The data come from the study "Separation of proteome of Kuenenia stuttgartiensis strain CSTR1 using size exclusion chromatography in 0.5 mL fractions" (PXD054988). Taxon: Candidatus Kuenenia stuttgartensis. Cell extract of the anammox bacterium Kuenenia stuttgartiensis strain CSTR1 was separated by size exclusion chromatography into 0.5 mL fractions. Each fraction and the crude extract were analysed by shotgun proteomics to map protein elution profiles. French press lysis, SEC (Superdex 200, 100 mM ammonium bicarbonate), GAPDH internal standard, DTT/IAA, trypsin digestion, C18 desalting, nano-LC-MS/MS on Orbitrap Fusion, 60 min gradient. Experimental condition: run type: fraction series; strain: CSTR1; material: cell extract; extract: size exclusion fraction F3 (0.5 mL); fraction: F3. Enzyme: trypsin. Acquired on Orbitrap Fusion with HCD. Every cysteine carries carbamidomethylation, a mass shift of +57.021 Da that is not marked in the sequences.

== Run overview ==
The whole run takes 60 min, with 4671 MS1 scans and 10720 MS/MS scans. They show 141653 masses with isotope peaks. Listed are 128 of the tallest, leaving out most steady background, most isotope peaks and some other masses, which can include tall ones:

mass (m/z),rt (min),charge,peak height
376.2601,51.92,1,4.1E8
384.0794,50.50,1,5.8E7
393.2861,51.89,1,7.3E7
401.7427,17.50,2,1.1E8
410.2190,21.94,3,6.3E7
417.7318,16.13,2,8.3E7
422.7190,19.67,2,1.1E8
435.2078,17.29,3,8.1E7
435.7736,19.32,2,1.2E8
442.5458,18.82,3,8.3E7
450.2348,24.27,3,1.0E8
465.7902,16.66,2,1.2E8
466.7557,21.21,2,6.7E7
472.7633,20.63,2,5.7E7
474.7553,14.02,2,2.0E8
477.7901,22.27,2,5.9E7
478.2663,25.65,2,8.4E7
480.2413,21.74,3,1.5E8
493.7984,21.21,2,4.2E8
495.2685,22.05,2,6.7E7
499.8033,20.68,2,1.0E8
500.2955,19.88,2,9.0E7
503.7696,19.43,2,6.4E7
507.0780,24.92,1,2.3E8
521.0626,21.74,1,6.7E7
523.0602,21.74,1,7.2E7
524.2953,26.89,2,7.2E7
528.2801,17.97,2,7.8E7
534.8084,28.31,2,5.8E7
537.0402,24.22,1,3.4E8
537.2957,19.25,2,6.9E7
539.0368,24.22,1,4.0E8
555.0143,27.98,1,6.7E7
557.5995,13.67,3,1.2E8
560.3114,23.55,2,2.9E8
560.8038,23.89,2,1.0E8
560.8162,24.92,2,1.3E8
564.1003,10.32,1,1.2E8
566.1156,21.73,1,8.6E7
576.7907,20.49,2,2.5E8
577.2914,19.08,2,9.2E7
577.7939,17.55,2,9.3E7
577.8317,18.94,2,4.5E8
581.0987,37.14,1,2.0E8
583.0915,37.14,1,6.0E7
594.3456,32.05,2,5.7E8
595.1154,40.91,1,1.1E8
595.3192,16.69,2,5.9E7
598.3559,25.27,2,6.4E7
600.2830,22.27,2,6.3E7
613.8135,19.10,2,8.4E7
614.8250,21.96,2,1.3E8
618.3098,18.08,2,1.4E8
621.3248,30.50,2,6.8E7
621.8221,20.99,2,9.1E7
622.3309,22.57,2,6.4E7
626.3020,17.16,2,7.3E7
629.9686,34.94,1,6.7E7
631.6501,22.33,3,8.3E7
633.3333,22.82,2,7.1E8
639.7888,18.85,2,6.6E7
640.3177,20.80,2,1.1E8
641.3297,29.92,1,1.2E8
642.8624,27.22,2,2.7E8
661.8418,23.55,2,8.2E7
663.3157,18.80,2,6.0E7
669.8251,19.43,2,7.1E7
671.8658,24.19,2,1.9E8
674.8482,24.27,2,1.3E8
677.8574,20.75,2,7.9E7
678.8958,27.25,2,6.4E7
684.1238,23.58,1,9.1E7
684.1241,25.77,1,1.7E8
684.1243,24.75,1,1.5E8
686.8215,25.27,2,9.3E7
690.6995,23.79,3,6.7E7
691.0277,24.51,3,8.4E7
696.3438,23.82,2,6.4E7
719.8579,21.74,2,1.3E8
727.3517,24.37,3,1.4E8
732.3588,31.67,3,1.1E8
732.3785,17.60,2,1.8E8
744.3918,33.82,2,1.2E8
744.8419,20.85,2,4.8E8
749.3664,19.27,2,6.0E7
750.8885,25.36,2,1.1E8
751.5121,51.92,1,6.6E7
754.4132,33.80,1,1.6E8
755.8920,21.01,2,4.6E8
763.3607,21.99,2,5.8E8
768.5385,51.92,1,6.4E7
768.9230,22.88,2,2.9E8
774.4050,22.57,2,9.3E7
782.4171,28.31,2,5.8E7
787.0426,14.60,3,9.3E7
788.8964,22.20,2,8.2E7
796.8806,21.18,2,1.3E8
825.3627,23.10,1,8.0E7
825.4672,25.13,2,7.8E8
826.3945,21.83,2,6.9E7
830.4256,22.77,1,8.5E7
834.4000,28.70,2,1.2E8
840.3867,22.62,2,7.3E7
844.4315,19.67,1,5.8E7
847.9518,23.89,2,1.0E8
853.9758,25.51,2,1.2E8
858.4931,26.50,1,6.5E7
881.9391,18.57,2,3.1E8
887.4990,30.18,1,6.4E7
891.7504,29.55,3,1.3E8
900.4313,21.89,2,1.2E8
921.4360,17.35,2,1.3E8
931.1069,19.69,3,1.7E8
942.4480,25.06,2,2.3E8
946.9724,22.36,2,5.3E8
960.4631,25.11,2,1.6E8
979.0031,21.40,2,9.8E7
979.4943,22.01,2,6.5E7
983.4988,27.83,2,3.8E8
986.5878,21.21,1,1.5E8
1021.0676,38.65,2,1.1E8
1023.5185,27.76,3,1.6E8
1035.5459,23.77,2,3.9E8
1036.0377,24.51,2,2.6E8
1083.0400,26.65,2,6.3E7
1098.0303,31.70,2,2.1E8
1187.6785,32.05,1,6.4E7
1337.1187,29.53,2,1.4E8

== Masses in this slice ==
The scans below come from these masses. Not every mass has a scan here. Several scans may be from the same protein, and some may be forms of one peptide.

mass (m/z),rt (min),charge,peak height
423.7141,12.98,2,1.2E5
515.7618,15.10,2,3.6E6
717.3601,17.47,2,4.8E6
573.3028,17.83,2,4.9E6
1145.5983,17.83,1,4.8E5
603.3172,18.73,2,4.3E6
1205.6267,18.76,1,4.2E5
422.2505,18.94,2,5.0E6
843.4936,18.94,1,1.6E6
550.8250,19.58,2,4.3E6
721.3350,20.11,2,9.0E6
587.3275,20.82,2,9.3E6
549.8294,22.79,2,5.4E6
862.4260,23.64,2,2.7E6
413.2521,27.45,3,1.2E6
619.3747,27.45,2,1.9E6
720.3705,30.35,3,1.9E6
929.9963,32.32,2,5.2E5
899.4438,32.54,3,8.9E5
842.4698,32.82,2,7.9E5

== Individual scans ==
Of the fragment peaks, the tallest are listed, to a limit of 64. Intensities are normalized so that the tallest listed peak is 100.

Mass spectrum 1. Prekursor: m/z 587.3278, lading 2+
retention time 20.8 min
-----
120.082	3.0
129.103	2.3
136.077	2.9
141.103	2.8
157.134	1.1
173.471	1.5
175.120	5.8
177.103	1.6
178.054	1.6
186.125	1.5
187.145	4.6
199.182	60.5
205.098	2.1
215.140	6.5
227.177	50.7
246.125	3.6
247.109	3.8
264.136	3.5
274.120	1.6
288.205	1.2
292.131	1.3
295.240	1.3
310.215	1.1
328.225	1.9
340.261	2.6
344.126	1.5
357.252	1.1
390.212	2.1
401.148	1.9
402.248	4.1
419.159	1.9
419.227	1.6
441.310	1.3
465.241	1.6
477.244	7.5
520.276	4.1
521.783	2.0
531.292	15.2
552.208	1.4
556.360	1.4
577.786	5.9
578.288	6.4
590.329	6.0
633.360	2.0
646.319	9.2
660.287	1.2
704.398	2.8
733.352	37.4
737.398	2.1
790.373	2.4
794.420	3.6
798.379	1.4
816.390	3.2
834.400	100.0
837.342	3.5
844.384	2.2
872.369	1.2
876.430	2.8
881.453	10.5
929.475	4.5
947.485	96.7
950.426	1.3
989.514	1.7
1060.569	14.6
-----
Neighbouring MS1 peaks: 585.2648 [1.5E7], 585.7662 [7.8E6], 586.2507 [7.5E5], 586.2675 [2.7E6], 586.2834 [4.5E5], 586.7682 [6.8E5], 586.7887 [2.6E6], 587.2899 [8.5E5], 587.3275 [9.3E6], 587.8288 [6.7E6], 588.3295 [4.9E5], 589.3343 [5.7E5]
Candidate: ILITSDENIR
Conf.: 0.99
From: Small ribosomal subunit protein bS21 (rpsU, Q1PZT1, Kuenenia stuttgartiensis)
Explained peaks: 175.120 (y1); 187.145 (internal IT-CO); 199.182 (a2); 215.140 (internal IT); 227.177 (b2); 288.205 (y2); 310.215 (internal LIT-H2O); 328.225 (internal LIT); 340.261 (b3); 402.248 (y3); 441.310 (b4); 465.241 (y8-H2O 2+); 521.783 (y9-H2O 2+); 531.292 (y4); 646.319 (y5); 733.352 (y6); 816.390 (y7-H2O); 834.400 (y7); 929.475 (y8-H2O); 947.485 (y8); 1060.569 (y9)
Likely interfering peptide: QYSGFLSGGTR, 2+, precursor 586.79. Ions: 292.131 (b2); 390.212 (y4); 477.244 (y5); 590.329 (y6); 737.398 (y7); 794.420 (y8); 881.453 (y9)

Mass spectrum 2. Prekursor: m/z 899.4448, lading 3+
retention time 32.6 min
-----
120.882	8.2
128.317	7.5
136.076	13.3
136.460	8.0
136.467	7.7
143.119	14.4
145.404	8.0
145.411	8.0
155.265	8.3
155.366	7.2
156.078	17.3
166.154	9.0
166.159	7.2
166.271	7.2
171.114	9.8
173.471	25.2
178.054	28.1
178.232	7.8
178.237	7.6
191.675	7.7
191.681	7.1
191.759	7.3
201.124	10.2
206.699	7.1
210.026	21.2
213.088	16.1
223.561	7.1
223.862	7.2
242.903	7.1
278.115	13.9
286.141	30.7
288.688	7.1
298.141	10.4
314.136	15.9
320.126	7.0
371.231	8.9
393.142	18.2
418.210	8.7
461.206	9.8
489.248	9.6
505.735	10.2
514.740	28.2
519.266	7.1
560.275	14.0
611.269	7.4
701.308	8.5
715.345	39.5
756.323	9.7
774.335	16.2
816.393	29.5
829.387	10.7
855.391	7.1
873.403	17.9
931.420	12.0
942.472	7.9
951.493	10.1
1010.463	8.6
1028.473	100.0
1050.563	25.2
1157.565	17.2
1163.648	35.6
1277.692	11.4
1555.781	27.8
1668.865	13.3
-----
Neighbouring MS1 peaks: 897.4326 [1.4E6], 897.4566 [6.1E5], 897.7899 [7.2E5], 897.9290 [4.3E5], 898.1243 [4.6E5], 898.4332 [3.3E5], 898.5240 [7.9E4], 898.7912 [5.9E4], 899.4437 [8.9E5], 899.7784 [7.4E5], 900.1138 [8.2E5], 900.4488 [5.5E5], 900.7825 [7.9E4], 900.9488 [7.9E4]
Candidate: GIDISQISHVINYDIPDTPEAYVH
Conf.: 0.99
From: DEAD-box ATP-dependent RNA helicase RhpA (dbpA, Q1Q4T6, Kuenenia stuttgartiensis)
Explained peaks: 136.076 (immonium Y); 143.119 (a2); 156.078 (y1); 171.114 (b2); 201.124 (internal IS); 213.088 (internal PD); 278.115 (internal NY); 286.141 (b3); 298.141 (internal PEA); 314.136 (internal PDT); 393.142 (internal NYD); 418.210 (y3); 461.206 (internal PEAY); 489.248 (y4); 505.735 (y9-H2O 2+); 514.740 (y9 2+); 560.275 (internal PEAYV); 611.269 (internal PDTPEA); 715.345 (y6); 816.393 (y7); 931.420 (y8); 951.493 (b9); 1010.463 (y9-H2O); 1028.473 (y9); 1050.563 (b10); 1163.648 (b11); 1277.692 (b12); 1555.781 (b14); 1668.865 (b15)

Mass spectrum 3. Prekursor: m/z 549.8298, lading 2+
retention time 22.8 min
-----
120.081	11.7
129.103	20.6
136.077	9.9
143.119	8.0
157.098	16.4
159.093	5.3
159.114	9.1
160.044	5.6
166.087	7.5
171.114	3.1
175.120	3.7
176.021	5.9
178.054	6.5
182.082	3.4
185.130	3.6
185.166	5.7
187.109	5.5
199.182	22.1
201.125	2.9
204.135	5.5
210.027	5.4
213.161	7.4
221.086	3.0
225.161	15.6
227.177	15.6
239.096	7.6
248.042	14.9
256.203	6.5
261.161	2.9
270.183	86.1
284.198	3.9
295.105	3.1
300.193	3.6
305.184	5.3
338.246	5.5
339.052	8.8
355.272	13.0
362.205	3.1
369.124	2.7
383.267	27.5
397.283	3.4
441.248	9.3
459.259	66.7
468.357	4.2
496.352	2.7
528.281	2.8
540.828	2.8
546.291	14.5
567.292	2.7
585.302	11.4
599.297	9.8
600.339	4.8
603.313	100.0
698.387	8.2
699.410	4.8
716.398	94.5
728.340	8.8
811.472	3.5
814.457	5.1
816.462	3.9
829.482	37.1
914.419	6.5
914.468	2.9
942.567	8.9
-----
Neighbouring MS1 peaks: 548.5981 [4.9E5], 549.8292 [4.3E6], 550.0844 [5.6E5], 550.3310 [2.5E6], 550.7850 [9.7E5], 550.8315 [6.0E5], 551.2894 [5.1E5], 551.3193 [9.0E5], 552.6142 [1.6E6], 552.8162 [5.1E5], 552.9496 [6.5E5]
Candidate: GVLLIGSPGTGK
Conf.: 0.99
From: ATP-dependent zinc metalloprotease FtsH (ftsH, Q1Q1F6, Kuenenia stuttgartiensis)
Explained peaks: 129.103 (a2); 143.119 (internal IG-CO); 157.098 (b2); 171.114 (internal IG); 185.166 (internal VL-CO); 187.109 (y2-NH3); 199.182 (internal LL-CO); 204.135 (y2); 213.161 (internal VL); 227.177 (internal LL); 270.183 (b3); 284.198 (internal LIG); 305.184 (y3); 355.272 (a4); 362.205 (y4); 383.267 (b4); 397.283 (internal LLIG); 441.248 (y5-H2O); 459.259 (y5); 468.357 (a5); 496.352 (b5); 528.281 (y6-H2O); 540.828 (precursor-H2O 2+); 546.291 (y6); 585.302 (y7-H2O); 603.313 (y7); 698.387 (y8-H2O); 716.398 (y8); 811.472 (y9-H2O); 829.482 (y9); 942.567 (y10)

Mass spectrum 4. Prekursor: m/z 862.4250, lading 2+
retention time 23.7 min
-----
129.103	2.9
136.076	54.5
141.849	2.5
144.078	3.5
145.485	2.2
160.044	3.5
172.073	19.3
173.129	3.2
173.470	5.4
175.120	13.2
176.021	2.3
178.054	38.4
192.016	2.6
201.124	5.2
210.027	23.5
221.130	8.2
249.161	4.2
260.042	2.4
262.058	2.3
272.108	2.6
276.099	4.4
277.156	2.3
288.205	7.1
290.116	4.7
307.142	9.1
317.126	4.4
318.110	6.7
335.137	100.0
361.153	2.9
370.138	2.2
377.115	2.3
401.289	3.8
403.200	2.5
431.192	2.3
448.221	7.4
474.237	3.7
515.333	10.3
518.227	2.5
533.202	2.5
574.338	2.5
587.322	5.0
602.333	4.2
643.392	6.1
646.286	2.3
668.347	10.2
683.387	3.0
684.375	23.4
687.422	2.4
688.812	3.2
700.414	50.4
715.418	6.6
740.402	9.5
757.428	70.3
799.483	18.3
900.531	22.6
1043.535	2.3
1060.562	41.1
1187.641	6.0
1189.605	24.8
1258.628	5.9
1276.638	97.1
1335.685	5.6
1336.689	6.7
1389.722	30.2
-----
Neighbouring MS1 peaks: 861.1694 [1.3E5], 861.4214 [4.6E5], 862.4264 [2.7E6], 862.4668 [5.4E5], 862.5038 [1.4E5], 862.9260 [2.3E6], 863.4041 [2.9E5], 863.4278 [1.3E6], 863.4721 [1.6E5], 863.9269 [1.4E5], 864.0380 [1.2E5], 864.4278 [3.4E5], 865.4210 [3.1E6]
Candidate: NGYISECTVGQNIIR
Conf.: 0.99
From: ATP-dependent zinc metalloprotease FtsH (ftsH, Q1Q1F6, Kuenenia stuttgartiensis)
Explained peaks: 136.076 (immonium Y); 144.078 (a2); 172.073 (b2); 173.129 (internal IS-CO); 175.120 (y1); 201.124 (internal IS); 249.161 (internal YI-CO); 277.156 (internal YI); 288.205 (y2); 307.142 (a3); 317.126 (b3-H2O); 318.110 (b3-NH3); 335.137 (b3); 361.153 (internal CTV); 377.115 (internal SEC); 401.289 (y3); 431.192 (b4-NH3); 448.221 (b4); 515.333 (y4); 518.227 (b5-NH3); 643.392 (y5); 646.286 (b6-H2O); 683.387 (y6-NH3); 700.414 (y6); 799.483 (y7); 900.531 (y8); 1043.535 (y9-NH3); 1060.562 (y9); 1189.605 (y10); 1258.628 (y11-H2O); 1276.638 (y11); 1389.722 (y12)

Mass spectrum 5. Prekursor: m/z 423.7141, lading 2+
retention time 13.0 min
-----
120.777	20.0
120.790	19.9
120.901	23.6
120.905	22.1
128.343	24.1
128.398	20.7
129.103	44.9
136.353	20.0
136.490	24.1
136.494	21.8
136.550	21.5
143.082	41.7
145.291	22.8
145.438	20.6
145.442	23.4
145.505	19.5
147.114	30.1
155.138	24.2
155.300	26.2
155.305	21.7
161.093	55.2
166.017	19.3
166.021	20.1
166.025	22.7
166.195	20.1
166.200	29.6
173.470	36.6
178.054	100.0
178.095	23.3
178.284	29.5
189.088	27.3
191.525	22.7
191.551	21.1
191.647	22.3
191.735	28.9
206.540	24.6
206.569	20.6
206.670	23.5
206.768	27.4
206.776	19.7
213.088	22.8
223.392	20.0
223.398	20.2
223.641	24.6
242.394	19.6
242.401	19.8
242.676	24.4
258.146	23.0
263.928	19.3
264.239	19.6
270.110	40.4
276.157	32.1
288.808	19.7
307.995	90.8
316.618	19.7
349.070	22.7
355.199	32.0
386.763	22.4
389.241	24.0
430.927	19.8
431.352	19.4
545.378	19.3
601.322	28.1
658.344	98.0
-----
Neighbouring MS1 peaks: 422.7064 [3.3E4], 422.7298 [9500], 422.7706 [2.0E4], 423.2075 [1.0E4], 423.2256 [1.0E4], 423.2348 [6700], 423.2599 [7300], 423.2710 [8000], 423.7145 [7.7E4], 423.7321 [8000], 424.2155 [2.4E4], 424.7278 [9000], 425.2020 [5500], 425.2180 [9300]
Candidate: STGPDIEK
Conf.: 0.98
From: Carbon monoxide dehydrogenase (acsA, Q1PYY8, Kuenenia stuttgartiensis)
Explained peaks: 129.103 (y1-H2O); 147.114 (y1); 161.093 (a2); 189.088 (b2); 258.146 (y2-H2O); 276.157 (y2); 389.241 (y3); 601.322 (y5); 658.344 (y6)

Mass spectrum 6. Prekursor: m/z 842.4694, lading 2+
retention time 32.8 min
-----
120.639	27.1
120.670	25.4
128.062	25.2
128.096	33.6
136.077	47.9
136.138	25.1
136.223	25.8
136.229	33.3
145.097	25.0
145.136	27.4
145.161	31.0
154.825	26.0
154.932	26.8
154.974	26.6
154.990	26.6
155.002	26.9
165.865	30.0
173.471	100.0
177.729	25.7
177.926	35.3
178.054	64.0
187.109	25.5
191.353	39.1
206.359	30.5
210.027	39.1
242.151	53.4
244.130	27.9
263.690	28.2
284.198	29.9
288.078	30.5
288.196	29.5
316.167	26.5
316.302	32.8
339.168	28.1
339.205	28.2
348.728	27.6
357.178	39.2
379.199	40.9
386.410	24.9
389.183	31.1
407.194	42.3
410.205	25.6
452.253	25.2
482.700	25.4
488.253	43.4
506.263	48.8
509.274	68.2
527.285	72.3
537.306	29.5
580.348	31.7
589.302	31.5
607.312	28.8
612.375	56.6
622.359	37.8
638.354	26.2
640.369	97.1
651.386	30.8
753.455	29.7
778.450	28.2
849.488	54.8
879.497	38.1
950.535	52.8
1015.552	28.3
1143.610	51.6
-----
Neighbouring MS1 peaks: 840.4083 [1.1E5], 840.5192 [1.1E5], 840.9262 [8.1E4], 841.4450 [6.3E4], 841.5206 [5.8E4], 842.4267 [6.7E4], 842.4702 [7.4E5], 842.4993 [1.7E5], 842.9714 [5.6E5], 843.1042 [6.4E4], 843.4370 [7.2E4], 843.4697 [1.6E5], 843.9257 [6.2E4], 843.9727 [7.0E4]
Candidate: SVGYVTPTPIQLQAIP
Conf.: 0.90
From: DEAD-box ATP-dependent RNA helicase RhpA (dbpA, Q1Q4T6, Kuenenia stuttgartiensis)
Explained peaks: 136.077 (immonium Y); 187.109 (b2); 244.130 (b3); 379.199 (a4); 389.183 (b4-H2O); 407.194 (b4); 488.253 (b5-H2O); 506.263 (b5); 589.302 (b6-H2O); 607.312 (b6); 1015.552 (b10); 1143.610 (b11)

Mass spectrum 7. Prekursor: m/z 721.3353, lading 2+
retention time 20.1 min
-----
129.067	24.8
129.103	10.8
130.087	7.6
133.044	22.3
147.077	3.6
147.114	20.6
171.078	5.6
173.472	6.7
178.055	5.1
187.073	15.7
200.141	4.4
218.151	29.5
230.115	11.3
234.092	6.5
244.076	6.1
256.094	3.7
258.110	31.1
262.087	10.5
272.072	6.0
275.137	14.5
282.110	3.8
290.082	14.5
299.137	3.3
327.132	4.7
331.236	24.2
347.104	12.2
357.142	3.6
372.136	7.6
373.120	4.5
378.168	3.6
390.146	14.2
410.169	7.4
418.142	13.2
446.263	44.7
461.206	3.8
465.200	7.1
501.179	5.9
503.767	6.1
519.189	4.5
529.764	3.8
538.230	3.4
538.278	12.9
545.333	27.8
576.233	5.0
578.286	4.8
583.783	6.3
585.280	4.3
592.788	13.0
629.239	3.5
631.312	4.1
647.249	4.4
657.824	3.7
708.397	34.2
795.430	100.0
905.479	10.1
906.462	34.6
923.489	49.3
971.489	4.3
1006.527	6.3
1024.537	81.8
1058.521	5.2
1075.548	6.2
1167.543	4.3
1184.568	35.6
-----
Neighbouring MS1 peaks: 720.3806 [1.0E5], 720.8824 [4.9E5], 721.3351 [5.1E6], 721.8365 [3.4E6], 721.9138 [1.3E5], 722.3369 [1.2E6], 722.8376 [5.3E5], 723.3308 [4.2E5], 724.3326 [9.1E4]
Candidate: AGECTQSYVDLAK
Conf.: 0.99
From: Carbon monoxide dehydrogenase (acsA, Q1PYY8, Kuenenia stuttgartiensis)
Explained peaks: 129.067 (b2); 129.103 (y1-H2O); 130.087 (y1-NH3); 133.044 (immonium C(cam)); 147.114 (y1); 187.073 (internal GE); 200.141 (y2-H2O); 218.151 (y2); 230.115 (a3); 234.092 (internal CT-CO); 244.076 (internal CT-H2O); 258.110 (b3); 262.087 (internal CT); 272.072 (internal EC-H2O); 290.082 (internal EC); 331.236 (y3); 347.104 (internal GEC); 378.168 (internal YVD); 390.146 (a4); 418.142 (b4); 446.263 (y4); 465.200 (internal SYVD); 501.179 (b5-H2O); 503.767 (y9-H2O 2+); 519.189 (b5); 545.333 (y5); 583.783 (y10-H2O 2+); 592.788 (y10 2+); 629.239 (b6-H2O); 647.249 (b6); 708.397 (y6); 795.430 (y7); 905.479 (y8-H2O); 906.462 (y8-NH3); 923.489 (y8); 1006.527 (y9-H2O); 1024.537 (y9); 1167.543 (y10-NH3); 1184.568 (y10)

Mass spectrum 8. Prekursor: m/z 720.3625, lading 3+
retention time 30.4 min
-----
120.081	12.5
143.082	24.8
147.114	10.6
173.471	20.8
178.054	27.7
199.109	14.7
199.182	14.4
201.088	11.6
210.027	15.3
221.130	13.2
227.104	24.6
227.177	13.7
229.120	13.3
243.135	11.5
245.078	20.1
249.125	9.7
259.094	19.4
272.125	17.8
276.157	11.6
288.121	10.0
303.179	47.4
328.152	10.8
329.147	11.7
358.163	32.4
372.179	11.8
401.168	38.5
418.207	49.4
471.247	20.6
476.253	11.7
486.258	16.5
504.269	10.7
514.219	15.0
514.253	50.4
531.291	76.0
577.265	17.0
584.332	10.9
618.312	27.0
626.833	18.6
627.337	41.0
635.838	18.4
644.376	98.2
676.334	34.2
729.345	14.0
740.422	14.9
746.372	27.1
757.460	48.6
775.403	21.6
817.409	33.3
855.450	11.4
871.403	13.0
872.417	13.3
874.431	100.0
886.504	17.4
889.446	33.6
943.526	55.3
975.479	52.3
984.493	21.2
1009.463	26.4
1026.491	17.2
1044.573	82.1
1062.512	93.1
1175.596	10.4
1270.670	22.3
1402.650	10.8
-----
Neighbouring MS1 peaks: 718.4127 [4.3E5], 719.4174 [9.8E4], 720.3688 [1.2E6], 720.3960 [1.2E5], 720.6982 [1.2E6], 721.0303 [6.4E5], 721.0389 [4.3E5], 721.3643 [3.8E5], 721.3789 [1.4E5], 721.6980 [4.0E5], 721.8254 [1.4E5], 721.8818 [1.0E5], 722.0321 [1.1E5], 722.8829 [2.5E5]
Candidate: AAEEIILDEISTGAQNDIEK
Conf.: 0.99
From: ATP-dependent zinc metalloprotease FtsH (ftsH, Q1Q1F6, Kuenenia stuttgartiensis)
Explained peaks: 143.082 (b2); 147.114 (y1); 272.125 (b3); 276.157 (y2); 358.163 (internal LDE); 372.179 (internal EEI); 401.168 (b4); 471.247 (internal ILDE); 486.258 (y4-H2O); 504.269 (y4); 514.253 (b5); 618.312 (y5); 627.337 (b6); 729.345 (y6-NH3); 740.422 (b7); 746.372 (y6); 817.409 (y7); 855.450 (b8); 874.431 (y8); 975.479 (y9); 984.493 (b9); 1062.512 (y10); 1175.596 (y11); 1402.650 (y13-NH3)

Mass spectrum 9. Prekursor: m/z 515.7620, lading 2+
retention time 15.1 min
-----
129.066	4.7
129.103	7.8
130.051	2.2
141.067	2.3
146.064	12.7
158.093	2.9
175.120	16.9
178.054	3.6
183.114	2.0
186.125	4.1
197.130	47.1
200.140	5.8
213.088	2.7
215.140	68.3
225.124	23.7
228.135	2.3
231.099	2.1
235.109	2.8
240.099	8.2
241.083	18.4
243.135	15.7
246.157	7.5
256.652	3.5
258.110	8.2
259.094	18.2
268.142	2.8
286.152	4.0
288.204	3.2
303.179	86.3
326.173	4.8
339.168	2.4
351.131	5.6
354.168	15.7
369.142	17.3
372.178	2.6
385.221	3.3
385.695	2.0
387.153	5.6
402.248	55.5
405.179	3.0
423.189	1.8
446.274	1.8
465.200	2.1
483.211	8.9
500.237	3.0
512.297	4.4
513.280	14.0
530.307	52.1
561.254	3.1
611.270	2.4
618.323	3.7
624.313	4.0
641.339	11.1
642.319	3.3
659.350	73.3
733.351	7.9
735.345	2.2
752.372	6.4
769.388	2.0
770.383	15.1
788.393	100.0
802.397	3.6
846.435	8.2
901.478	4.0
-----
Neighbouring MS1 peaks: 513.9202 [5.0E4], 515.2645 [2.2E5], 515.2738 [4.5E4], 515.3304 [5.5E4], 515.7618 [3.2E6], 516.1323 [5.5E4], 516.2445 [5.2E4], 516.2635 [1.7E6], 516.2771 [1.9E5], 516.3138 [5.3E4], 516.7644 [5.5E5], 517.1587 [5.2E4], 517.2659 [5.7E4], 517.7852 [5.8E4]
Candidate: ELEEQVGAR
Conf.: 0.99
From: Carbon monoxide dehydrogenase (acsA, Q1PYY8, Kuenenia stuttgartiensis)
Explained peaks: 129.066 (internal GA); 158.093 (y1-NH3); 175.120 (y1); 200.140 (internal QV-CO); 215.140 (a2); 225.124 (b2-H2O); 228.135 (internal QV); 231.099 (internal EE-CO); 240.099 (internal EQ-H2O); 241.083 (internal EE-H2O); 243.135 (b2); 246.157 (y2); 258.110 (internal EQ); 259.094 (internal EE); 286.152 (y3-NH3); 303.179 (y3); 354.168 (b3-H2O); 369.142 (internal EEQ-H2O); 372.178 (b3); 385.221 (y4-NH3); 385.695 (y7-H2O 2+); 387.153 (internal EEQ); 402.248 (y4); 483.211 (b4-H2O); 500.237 (internal LEEQ); 513.280 (y5-NH3); 530.307 (y5); 611.270 (b5-H2O); 641.339 (y6-H2O); 642.319 (y6-NH3); 659.350 (y6); 770.383 (y7-H2O); 788.393 (y7); 901.478 (y8)

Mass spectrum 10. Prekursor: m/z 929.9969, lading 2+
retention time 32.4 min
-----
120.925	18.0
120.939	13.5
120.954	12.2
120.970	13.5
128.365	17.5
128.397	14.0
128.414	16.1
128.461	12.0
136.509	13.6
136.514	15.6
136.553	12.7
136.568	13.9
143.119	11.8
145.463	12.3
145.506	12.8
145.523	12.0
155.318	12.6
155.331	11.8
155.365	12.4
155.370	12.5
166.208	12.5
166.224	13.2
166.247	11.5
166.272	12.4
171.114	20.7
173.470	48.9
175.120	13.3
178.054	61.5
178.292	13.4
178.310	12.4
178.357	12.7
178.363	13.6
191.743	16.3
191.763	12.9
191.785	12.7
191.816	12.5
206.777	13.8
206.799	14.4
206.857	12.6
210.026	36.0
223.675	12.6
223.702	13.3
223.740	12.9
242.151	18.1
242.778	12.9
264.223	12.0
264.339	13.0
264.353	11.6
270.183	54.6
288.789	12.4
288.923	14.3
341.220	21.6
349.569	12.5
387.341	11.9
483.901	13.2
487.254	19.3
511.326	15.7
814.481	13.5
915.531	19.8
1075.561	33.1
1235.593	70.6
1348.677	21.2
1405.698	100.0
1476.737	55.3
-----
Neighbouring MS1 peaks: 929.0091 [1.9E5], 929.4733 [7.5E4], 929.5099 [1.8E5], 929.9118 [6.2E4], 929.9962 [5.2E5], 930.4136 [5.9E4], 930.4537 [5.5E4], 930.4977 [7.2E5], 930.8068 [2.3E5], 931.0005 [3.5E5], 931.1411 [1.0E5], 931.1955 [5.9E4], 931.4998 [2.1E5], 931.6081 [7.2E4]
Candidate: GIVIAGLCCTANELLVR
Conf.: 0.99
From: Carbon monoxide dehydrogenase (acsA, Q1PYY8, Kuenenia stuttgartiensis)
Explained peaks: 143.119 (a2); 171.114 (b2); 175.120 (y1); 242.151 (internal IAG); 270.183 (b3); 341.220 (internal VIAG); 511.326 (b6); 814.481 (y7); 915.531 (y8); 1075.561 (y9); 1235.593 (y10); 1348.677 (y11); 1405.698 (y12); 1476.737 (y13)

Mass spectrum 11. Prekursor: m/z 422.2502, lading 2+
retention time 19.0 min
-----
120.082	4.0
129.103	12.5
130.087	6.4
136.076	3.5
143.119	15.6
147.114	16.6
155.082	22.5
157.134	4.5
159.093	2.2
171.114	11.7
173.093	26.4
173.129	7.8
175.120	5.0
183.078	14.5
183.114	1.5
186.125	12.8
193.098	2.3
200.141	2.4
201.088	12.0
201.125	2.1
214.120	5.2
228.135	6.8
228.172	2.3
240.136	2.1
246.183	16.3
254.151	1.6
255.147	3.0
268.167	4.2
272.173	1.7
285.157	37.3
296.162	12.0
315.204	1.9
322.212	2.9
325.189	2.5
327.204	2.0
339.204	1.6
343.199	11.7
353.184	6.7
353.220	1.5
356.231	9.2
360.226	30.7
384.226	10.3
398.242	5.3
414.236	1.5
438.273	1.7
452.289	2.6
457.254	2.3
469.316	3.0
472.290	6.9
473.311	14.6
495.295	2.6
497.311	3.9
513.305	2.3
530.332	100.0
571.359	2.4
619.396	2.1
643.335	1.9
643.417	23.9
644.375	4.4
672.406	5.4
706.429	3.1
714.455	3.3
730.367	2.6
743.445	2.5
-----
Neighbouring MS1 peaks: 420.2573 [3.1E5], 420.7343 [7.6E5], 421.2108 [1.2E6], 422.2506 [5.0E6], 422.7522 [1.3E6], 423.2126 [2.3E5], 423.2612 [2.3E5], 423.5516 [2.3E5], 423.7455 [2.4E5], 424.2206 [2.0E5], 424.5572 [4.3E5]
Candidate: EALGINVK
Conf.: 0.99
From: Carbon monoxide dehydrogenase (acsA, Q1PYY8, Kuenenia stuttgartiensis)
Explained peaks: 129.103 (y1-H2O); 130.087 (y1-NH3); 147.114 (y1); 173.093 (a2); 183.078 (b2-H2O); 186.125 (internal NV-CO); 200.141 (internal IN-CO); 201.088 (b2); 214.120 (internal NV); 228.135 (internal IN); 228.172 (y2-H2O); 246.183 (y2); 285.157 (internal GIN); 296.162 (b3-H2O); 322.212 (y6 2+); 327.204 (internal INV); 343.199 (y3-NH3); 353.184 (b4-H2O); 360.226 (y3); 384.226 (internal GINV); 398.242 (internal LGIN); 473.311 (y4); 513.305 (y5-NH3); 530.332 (y5); 643.417 (y6); 714.455 (y7)
Likely interfering peptide: VATVSLPR, 2+, precursor 421.76. Ions: 171.114 (b2); 175.120 (y1); 272.173 (y2); 472.290 (y4); 571.359 (y5); 672.406 (y6); 743.445 (y7)

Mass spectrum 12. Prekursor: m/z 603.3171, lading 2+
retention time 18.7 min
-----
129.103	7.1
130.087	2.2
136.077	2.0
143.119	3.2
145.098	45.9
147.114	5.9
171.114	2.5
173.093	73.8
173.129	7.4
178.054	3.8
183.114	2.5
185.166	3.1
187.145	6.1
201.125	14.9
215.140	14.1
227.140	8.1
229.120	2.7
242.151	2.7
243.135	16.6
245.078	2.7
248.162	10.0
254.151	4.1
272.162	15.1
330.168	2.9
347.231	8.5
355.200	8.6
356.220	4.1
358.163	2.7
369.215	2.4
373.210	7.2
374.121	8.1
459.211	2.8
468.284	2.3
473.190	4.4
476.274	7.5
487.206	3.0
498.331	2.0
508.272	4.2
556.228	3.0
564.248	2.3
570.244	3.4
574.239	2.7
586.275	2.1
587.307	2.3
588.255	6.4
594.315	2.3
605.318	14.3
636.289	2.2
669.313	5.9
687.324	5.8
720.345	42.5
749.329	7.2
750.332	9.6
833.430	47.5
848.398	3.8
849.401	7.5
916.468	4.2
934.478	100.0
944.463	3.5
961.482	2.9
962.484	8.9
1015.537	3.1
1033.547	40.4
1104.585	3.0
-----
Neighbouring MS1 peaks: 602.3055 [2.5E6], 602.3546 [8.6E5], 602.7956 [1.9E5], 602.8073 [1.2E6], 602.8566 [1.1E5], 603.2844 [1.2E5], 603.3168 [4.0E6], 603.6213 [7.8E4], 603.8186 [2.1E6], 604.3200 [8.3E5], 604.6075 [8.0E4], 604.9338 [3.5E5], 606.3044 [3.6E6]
Candidate: TAVTIDEEVTK
Conf.: 0.99
From: ATP-dependent zinc metalloprotease FtsH (ftsH, Q1Q1F6, Kuenenia stuttgartiensis)
Explained peaks: 129.103 (y1-H2O); 130.087 (y1-NH3); 143.119 (internal AV-CO); 145.098 (a2); 147.114 (y1); 171.114 (internal AV); 173.093 (b2); 173.129 (internal VT-CO); 183.114 (internal VT-H2O); 187.145 (internal TI-CO); 201.125 (internal VT); 215.140 (internal TI); 229.120 (internal ID); 245.078 (internal DE); 248.162 (y2); 254.151 (b3-H2O); 272.162 (b3); 330.168 (internal TID); 347.231 (y3); 355.200 (b4-H2O); 358.163 (internal IDE); 373.210 (b4); 374.121 (internal DEE); 459.211 (internal TIDE); 468.284 (b5-H2O); 473.190 (internal DEEV); 476.274 (y4); 487.206 (internal IDEE); 508.272 (y9-H2O 2+); 587.307 (y5-H2O); 594.315 (precursor-H2O 2+); 605.318 (y5); 720.345 (y6); 833.430 (y7); 916.468 (y8-H2O); 934.478 (y8); 1015.537 (y9-H2O); 1033.547 (y9); 1104.585 (y10)

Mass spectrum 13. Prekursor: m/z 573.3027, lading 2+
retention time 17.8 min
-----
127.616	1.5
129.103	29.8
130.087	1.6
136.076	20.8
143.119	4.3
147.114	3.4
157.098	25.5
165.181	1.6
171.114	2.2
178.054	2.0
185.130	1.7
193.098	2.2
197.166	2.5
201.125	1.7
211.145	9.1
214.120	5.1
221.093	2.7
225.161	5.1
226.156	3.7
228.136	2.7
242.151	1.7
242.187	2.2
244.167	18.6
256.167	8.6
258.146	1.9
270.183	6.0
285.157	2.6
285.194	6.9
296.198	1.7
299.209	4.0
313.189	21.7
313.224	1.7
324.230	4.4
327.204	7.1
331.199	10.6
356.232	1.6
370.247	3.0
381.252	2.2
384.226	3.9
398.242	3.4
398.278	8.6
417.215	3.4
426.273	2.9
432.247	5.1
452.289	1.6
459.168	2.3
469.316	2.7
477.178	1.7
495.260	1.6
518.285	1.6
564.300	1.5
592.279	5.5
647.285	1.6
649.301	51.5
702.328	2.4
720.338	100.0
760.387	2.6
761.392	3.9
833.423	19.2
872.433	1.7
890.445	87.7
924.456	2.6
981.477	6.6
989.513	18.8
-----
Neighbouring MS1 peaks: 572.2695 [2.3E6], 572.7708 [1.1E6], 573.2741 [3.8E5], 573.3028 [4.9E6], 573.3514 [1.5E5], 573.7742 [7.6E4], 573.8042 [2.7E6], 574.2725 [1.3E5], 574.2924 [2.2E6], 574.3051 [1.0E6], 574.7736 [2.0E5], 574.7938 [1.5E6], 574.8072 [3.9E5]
Candidate: GVVGIAGCTSPK
Conf.: 0.99
From: Carbon monoxide dehydrogenase (acsA, Q1PYY8, Kuenenia stuttgartiensis)
Explained peaks: 129.103 (a2); 130.087 (y1-NH3); 143.119 (internal GI-CO); 147.114 (y1); 157.098 (b2); 171.114 (internal GI); 185.130 (internal IA); 226.156 (y2-H2O); 242.151 (internal GIA); 244.167 (y2); 256.167 (b3); 270.183 (internal VGI); 285.194 (a4); 313.189 (b4); 331.199 (y3); 398.278 (a5); 417.215 (y8 2+); 426.273 (b5); 432.247 (y4); 495.260 (y10 2+); 564.300 (precursor-H2O 2+); 592.279 (y5); 649.301 (y6); 702.328 (y7-H2O); 720.338 (y7); 833.423 (y8); 872.433 (y9-H2O); 890.445 (y9); 989.513 (y10)

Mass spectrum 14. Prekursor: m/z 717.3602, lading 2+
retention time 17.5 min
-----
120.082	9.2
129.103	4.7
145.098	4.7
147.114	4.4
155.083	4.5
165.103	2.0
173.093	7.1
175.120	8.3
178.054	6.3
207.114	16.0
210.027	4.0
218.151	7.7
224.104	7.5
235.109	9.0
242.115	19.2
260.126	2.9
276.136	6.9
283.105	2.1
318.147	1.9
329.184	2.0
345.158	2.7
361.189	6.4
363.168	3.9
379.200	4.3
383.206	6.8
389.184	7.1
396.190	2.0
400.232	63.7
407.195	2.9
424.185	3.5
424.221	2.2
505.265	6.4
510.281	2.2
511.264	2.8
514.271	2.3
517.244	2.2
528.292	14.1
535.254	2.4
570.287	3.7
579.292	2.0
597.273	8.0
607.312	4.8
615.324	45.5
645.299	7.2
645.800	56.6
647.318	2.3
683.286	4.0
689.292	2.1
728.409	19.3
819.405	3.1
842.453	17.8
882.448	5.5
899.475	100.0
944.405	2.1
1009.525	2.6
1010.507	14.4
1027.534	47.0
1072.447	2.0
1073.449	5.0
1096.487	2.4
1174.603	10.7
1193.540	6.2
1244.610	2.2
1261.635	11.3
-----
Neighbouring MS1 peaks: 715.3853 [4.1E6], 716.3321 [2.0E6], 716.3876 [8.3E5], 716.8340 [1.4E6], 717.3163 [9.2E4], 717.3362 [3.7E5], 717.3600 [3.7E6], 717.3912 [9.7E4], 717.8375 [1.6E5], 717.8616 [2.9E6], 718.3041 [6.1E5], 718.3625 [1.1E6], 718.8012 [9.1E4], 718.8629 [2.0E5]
Candidate: ATSFQGNLSQPQR
Conf.: 0.99
From: DEAD-box ATP-dependent RNA helicase RhpA (dbpA, Q1Q4T6, Kuenenia stuttgartiensis)
Explained peaks: 120.082 (immonium F); 145.098 (a2); 155.083 (b2-H2O); 173.093 (b2); 175.120 (y1); 207.114 (internal SF-CO); 235.109 (internal SF); 242.115 (b3-H2O); 260.126 (b3); 276.136 (internal FQ); 329.184 (internal LSQ); 345.158 (internal SFQ-H2O); 363.168 (internal SFQ); 379.200 (a4); 383.206 (y3-NH3); 389.184 (b4-H2O); 400.232 (y3); 407.195 (b4); 505.265 (y9-H2O 2+); 510.281 (y4-H2O); 511.264 (y4-NH3); 514.271 (y9 2+); 517.244 (b5-H2O); 528.292 (y4); 535.254 (b5); 579.292 (y10-NH3 2+); 615.324 (y5); 689.292 (b7-NH3); 728.409 (y6); 819.405 (b8); 842.453 (y7); 882.448 (y8-NH3); 899.475 (y8); 1009.525 (y9-H2O); 1010.507 (y9-NH3); 1027.534 (y9); 1174.603 (y10); 1244.610 (y11-NH3); 1261.635 (y11)

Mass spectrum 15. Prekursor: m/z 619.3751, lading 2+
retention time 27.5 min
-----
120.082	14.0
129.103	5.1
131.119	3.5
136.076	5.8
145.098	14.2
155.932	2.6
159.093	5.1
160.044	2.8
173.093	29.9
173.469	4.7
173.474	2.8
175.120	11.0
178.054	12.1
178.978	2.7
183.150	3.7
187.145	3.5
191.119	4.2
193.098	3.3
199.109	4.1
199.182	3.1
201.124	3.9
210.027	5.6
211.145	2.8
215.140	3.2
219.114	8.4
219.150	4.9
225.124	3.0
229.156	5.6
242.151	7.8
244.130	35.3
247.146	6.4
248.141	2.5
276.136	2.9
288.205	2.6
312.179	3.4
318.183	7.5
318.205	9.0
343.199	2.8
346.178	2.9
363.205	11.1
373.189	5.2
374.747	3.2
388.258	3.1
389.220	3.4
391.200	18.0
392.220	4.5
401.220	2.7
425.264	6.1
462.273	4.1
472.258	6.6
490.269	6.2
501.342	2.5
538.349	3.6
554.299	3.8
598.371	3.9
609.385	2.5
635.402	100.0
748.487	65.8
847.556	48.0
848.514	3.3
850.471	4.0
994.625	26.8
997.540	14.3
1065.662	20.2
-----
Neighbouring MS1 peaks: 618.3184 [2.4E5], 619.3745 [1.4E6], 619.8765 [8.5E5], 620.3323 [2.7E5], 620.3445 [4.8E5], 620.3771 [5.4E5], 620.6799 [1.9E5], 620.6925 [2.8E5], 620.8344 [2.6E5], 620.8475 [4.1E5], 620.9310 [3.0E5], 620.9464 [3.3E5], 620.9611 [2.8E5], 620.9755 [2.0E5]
Candidate: TAAFVLPILHR
Conf.: 0.99
From: DEAD-box ATP-dependent RNA helicase RhpA (dbpA, Q1Q4T6, Kuenenia stuttgartiensis)
Explained peaks: 120.082 (immonium F); 145.098 (a2); 173.093 (b2); 175.120 (y1); 183.150 (internal LP-CO); 191.119 (internal AF-CO); 211.145 (internal LP); 219.114 (internal AF); 219.150 (internal FV-CO); 244.130 (b3); 247.146 (internal FV); 312.179 (y2); 318.183 (internal AFV); 318.205 (y5 2+); 363.205 (a4); 373.189 (b4-H2O); 374.747 (y6 2+); 389.220 (internal AAFV); 391.200 (b4); 425.264 (y3); 462.273 (a5); 472.258 (b5-H2O); 490.269 (b5); 538.349 (y4); 635.402 (y5); 748.487 (y6); 847.556 (y7); 994.625 (y8); 1065.662 (y9)

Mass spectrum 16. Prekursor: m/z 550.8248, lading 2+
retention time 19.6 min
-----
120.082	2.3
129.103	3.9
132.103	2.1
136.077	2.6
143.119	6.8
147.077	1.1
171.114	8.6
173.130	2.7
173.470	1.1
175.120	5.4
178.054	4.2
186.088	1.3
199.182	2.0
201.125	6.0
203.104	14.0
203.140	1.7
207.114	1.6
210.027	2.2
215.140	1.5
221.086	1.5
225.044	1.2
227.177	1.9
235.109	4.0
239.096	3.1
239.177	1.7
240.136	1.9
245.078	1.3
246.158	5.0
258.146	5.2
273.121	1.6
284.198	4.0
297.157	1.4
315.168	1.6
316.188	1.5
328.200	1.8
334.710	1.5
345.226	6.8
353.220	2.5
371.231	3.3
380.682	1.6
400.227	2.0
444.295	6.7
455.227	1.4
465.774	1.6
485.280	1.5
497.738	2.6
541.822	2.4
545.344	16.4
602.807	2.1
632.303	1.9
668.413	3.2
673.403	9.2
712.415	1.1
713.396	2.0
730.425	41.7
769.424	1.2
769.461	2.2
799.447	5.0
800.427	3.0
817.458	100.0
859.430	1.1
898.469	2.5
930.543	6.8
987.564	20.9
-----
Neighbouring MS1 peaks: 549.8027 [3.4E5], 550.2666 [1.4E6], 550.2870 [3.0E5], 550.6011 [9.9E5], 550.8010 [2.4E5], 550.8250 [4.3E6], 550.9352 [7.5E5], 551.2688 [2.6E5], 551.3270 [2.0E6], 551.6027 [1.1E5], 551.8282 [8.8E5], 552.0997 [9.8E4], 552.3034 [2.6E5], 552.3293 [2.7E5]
Candidate: LGISGQTVVAR
Conf.: 0.99
From: Small ribosomal subunit protein bS21 (rpsU, Q1PZT1, Kuenenia stuttgartiensis)
Explained peaks: 143.119 (a2); 171.114 (b2); 173.130 (internal IS-CO); 175.120 (y1); 186.088 (internal GQ); 201.125 (internal IS); 240.136 (internal GIS-H2O); 246.158 (y2); 258.146 (internal GIS); 273.121 (internal SGQ); 284.198 (b3); 315.168 (internal GISG); 328.200 (y3-NH3); 345.226 (y3); 353.220 (b4-H2O); 371.231 (b4); 400.227 (y8-H2O 2+); 444.295 (y4); 465.774 (y9 2+); 485.280 (y10-H2O 2+); 541.822 (precursor-H2O 2+); 545.344 (y5); 673.403 (y6); 712.415 (y7-H2O); 713.396 (y7-NH3); 730.425 (y7); 799.447 (y8-H2O); 800.427 (y8-NH3); 817.458 (y8); 930.543 (y9); 987.564 (y10)

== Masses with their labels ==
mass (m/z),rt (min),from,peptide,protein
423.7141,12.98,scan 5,STGPDIEK,acsA
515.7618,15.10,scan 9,ELEEQVGAR,acsA
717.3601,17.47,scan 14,ATSFQGNLSQPQR,dbpA
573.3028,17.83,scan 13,GVVGIAGCTSPK,acsA
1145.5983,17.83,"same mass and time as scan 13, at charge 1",GVVGIAGCTSPK,acsA
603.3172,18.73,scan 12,TAVTIDEEVTK,ftsH
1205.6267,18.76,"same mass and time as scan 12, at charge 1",TAVTIDEEVTK,ftsH
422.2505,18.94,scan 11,EALGINVK,acsA
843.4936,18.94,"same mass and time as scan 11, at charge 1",EALGINVK,acsA
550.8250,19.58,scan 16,LGISGQTVVAR,rpsU
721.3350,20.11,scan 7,AGECTQSYVDLAK,acsA
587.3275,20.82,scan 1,ILITSDENIR,rpsU
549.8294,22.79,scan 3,GVLLIGSPGTGK,ftsH
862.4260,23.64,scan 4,NGYISECTVGQNIIR,ftsH
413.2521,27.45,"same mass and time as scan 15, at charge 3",TAAFVLPILHR,dbpA
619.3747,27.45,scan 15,TAAFVLPILHR,dbpA
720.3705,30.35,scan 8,AAEEIILDEISTGAQNDIEK,ftsH
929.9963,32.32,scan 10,GIVIAGLCCTANELLVR,acsA
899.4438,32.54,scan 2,GIDISQISHVINYDIPDTPEAYVH,dbpA
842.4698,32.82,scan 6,SVGYVTPTPIQLQAIP,dbpA

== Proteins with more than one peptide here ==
- Scans 1 and 16: 2 peptides of Small ribosomal subunit protein bS21 (rpsU, Q1PZT1, Kuenenia stuttgartiensis). These scans cover residues 4-13 and 62-72 of its 82 residues.
- Scans 2, 6, 14 and 15: 4 peptides of DEAD-box ATP-dependent RNA helicase RhpA (dbpA, Q1Q4T6, Kuenenia stuttgartiensis). These scans cover residues 19-34, 53-63, 267-279 and 303-326 of its 449 residues.
- Scans 3, 4, 8 and 12: 4 peptides of ATP-dependent zinc metalloprotease FtsH (ftsH, Q1Q1F6, Kuenenia stuttgartiensis). These scans cover residues 53-67, 204-215, 492-511 and 557-567 of its 623 residues.
- Scans 5, 7, 9, 10, 11 and 13: 6 peptides of Carbon monoxide dehydrogenase (acsA, Q1PYY8, Kuenenia stuttgartiensis). These scans cover residues 269-276, 285-301, 437-461, 591-599 and 622-629 of its 653 residues.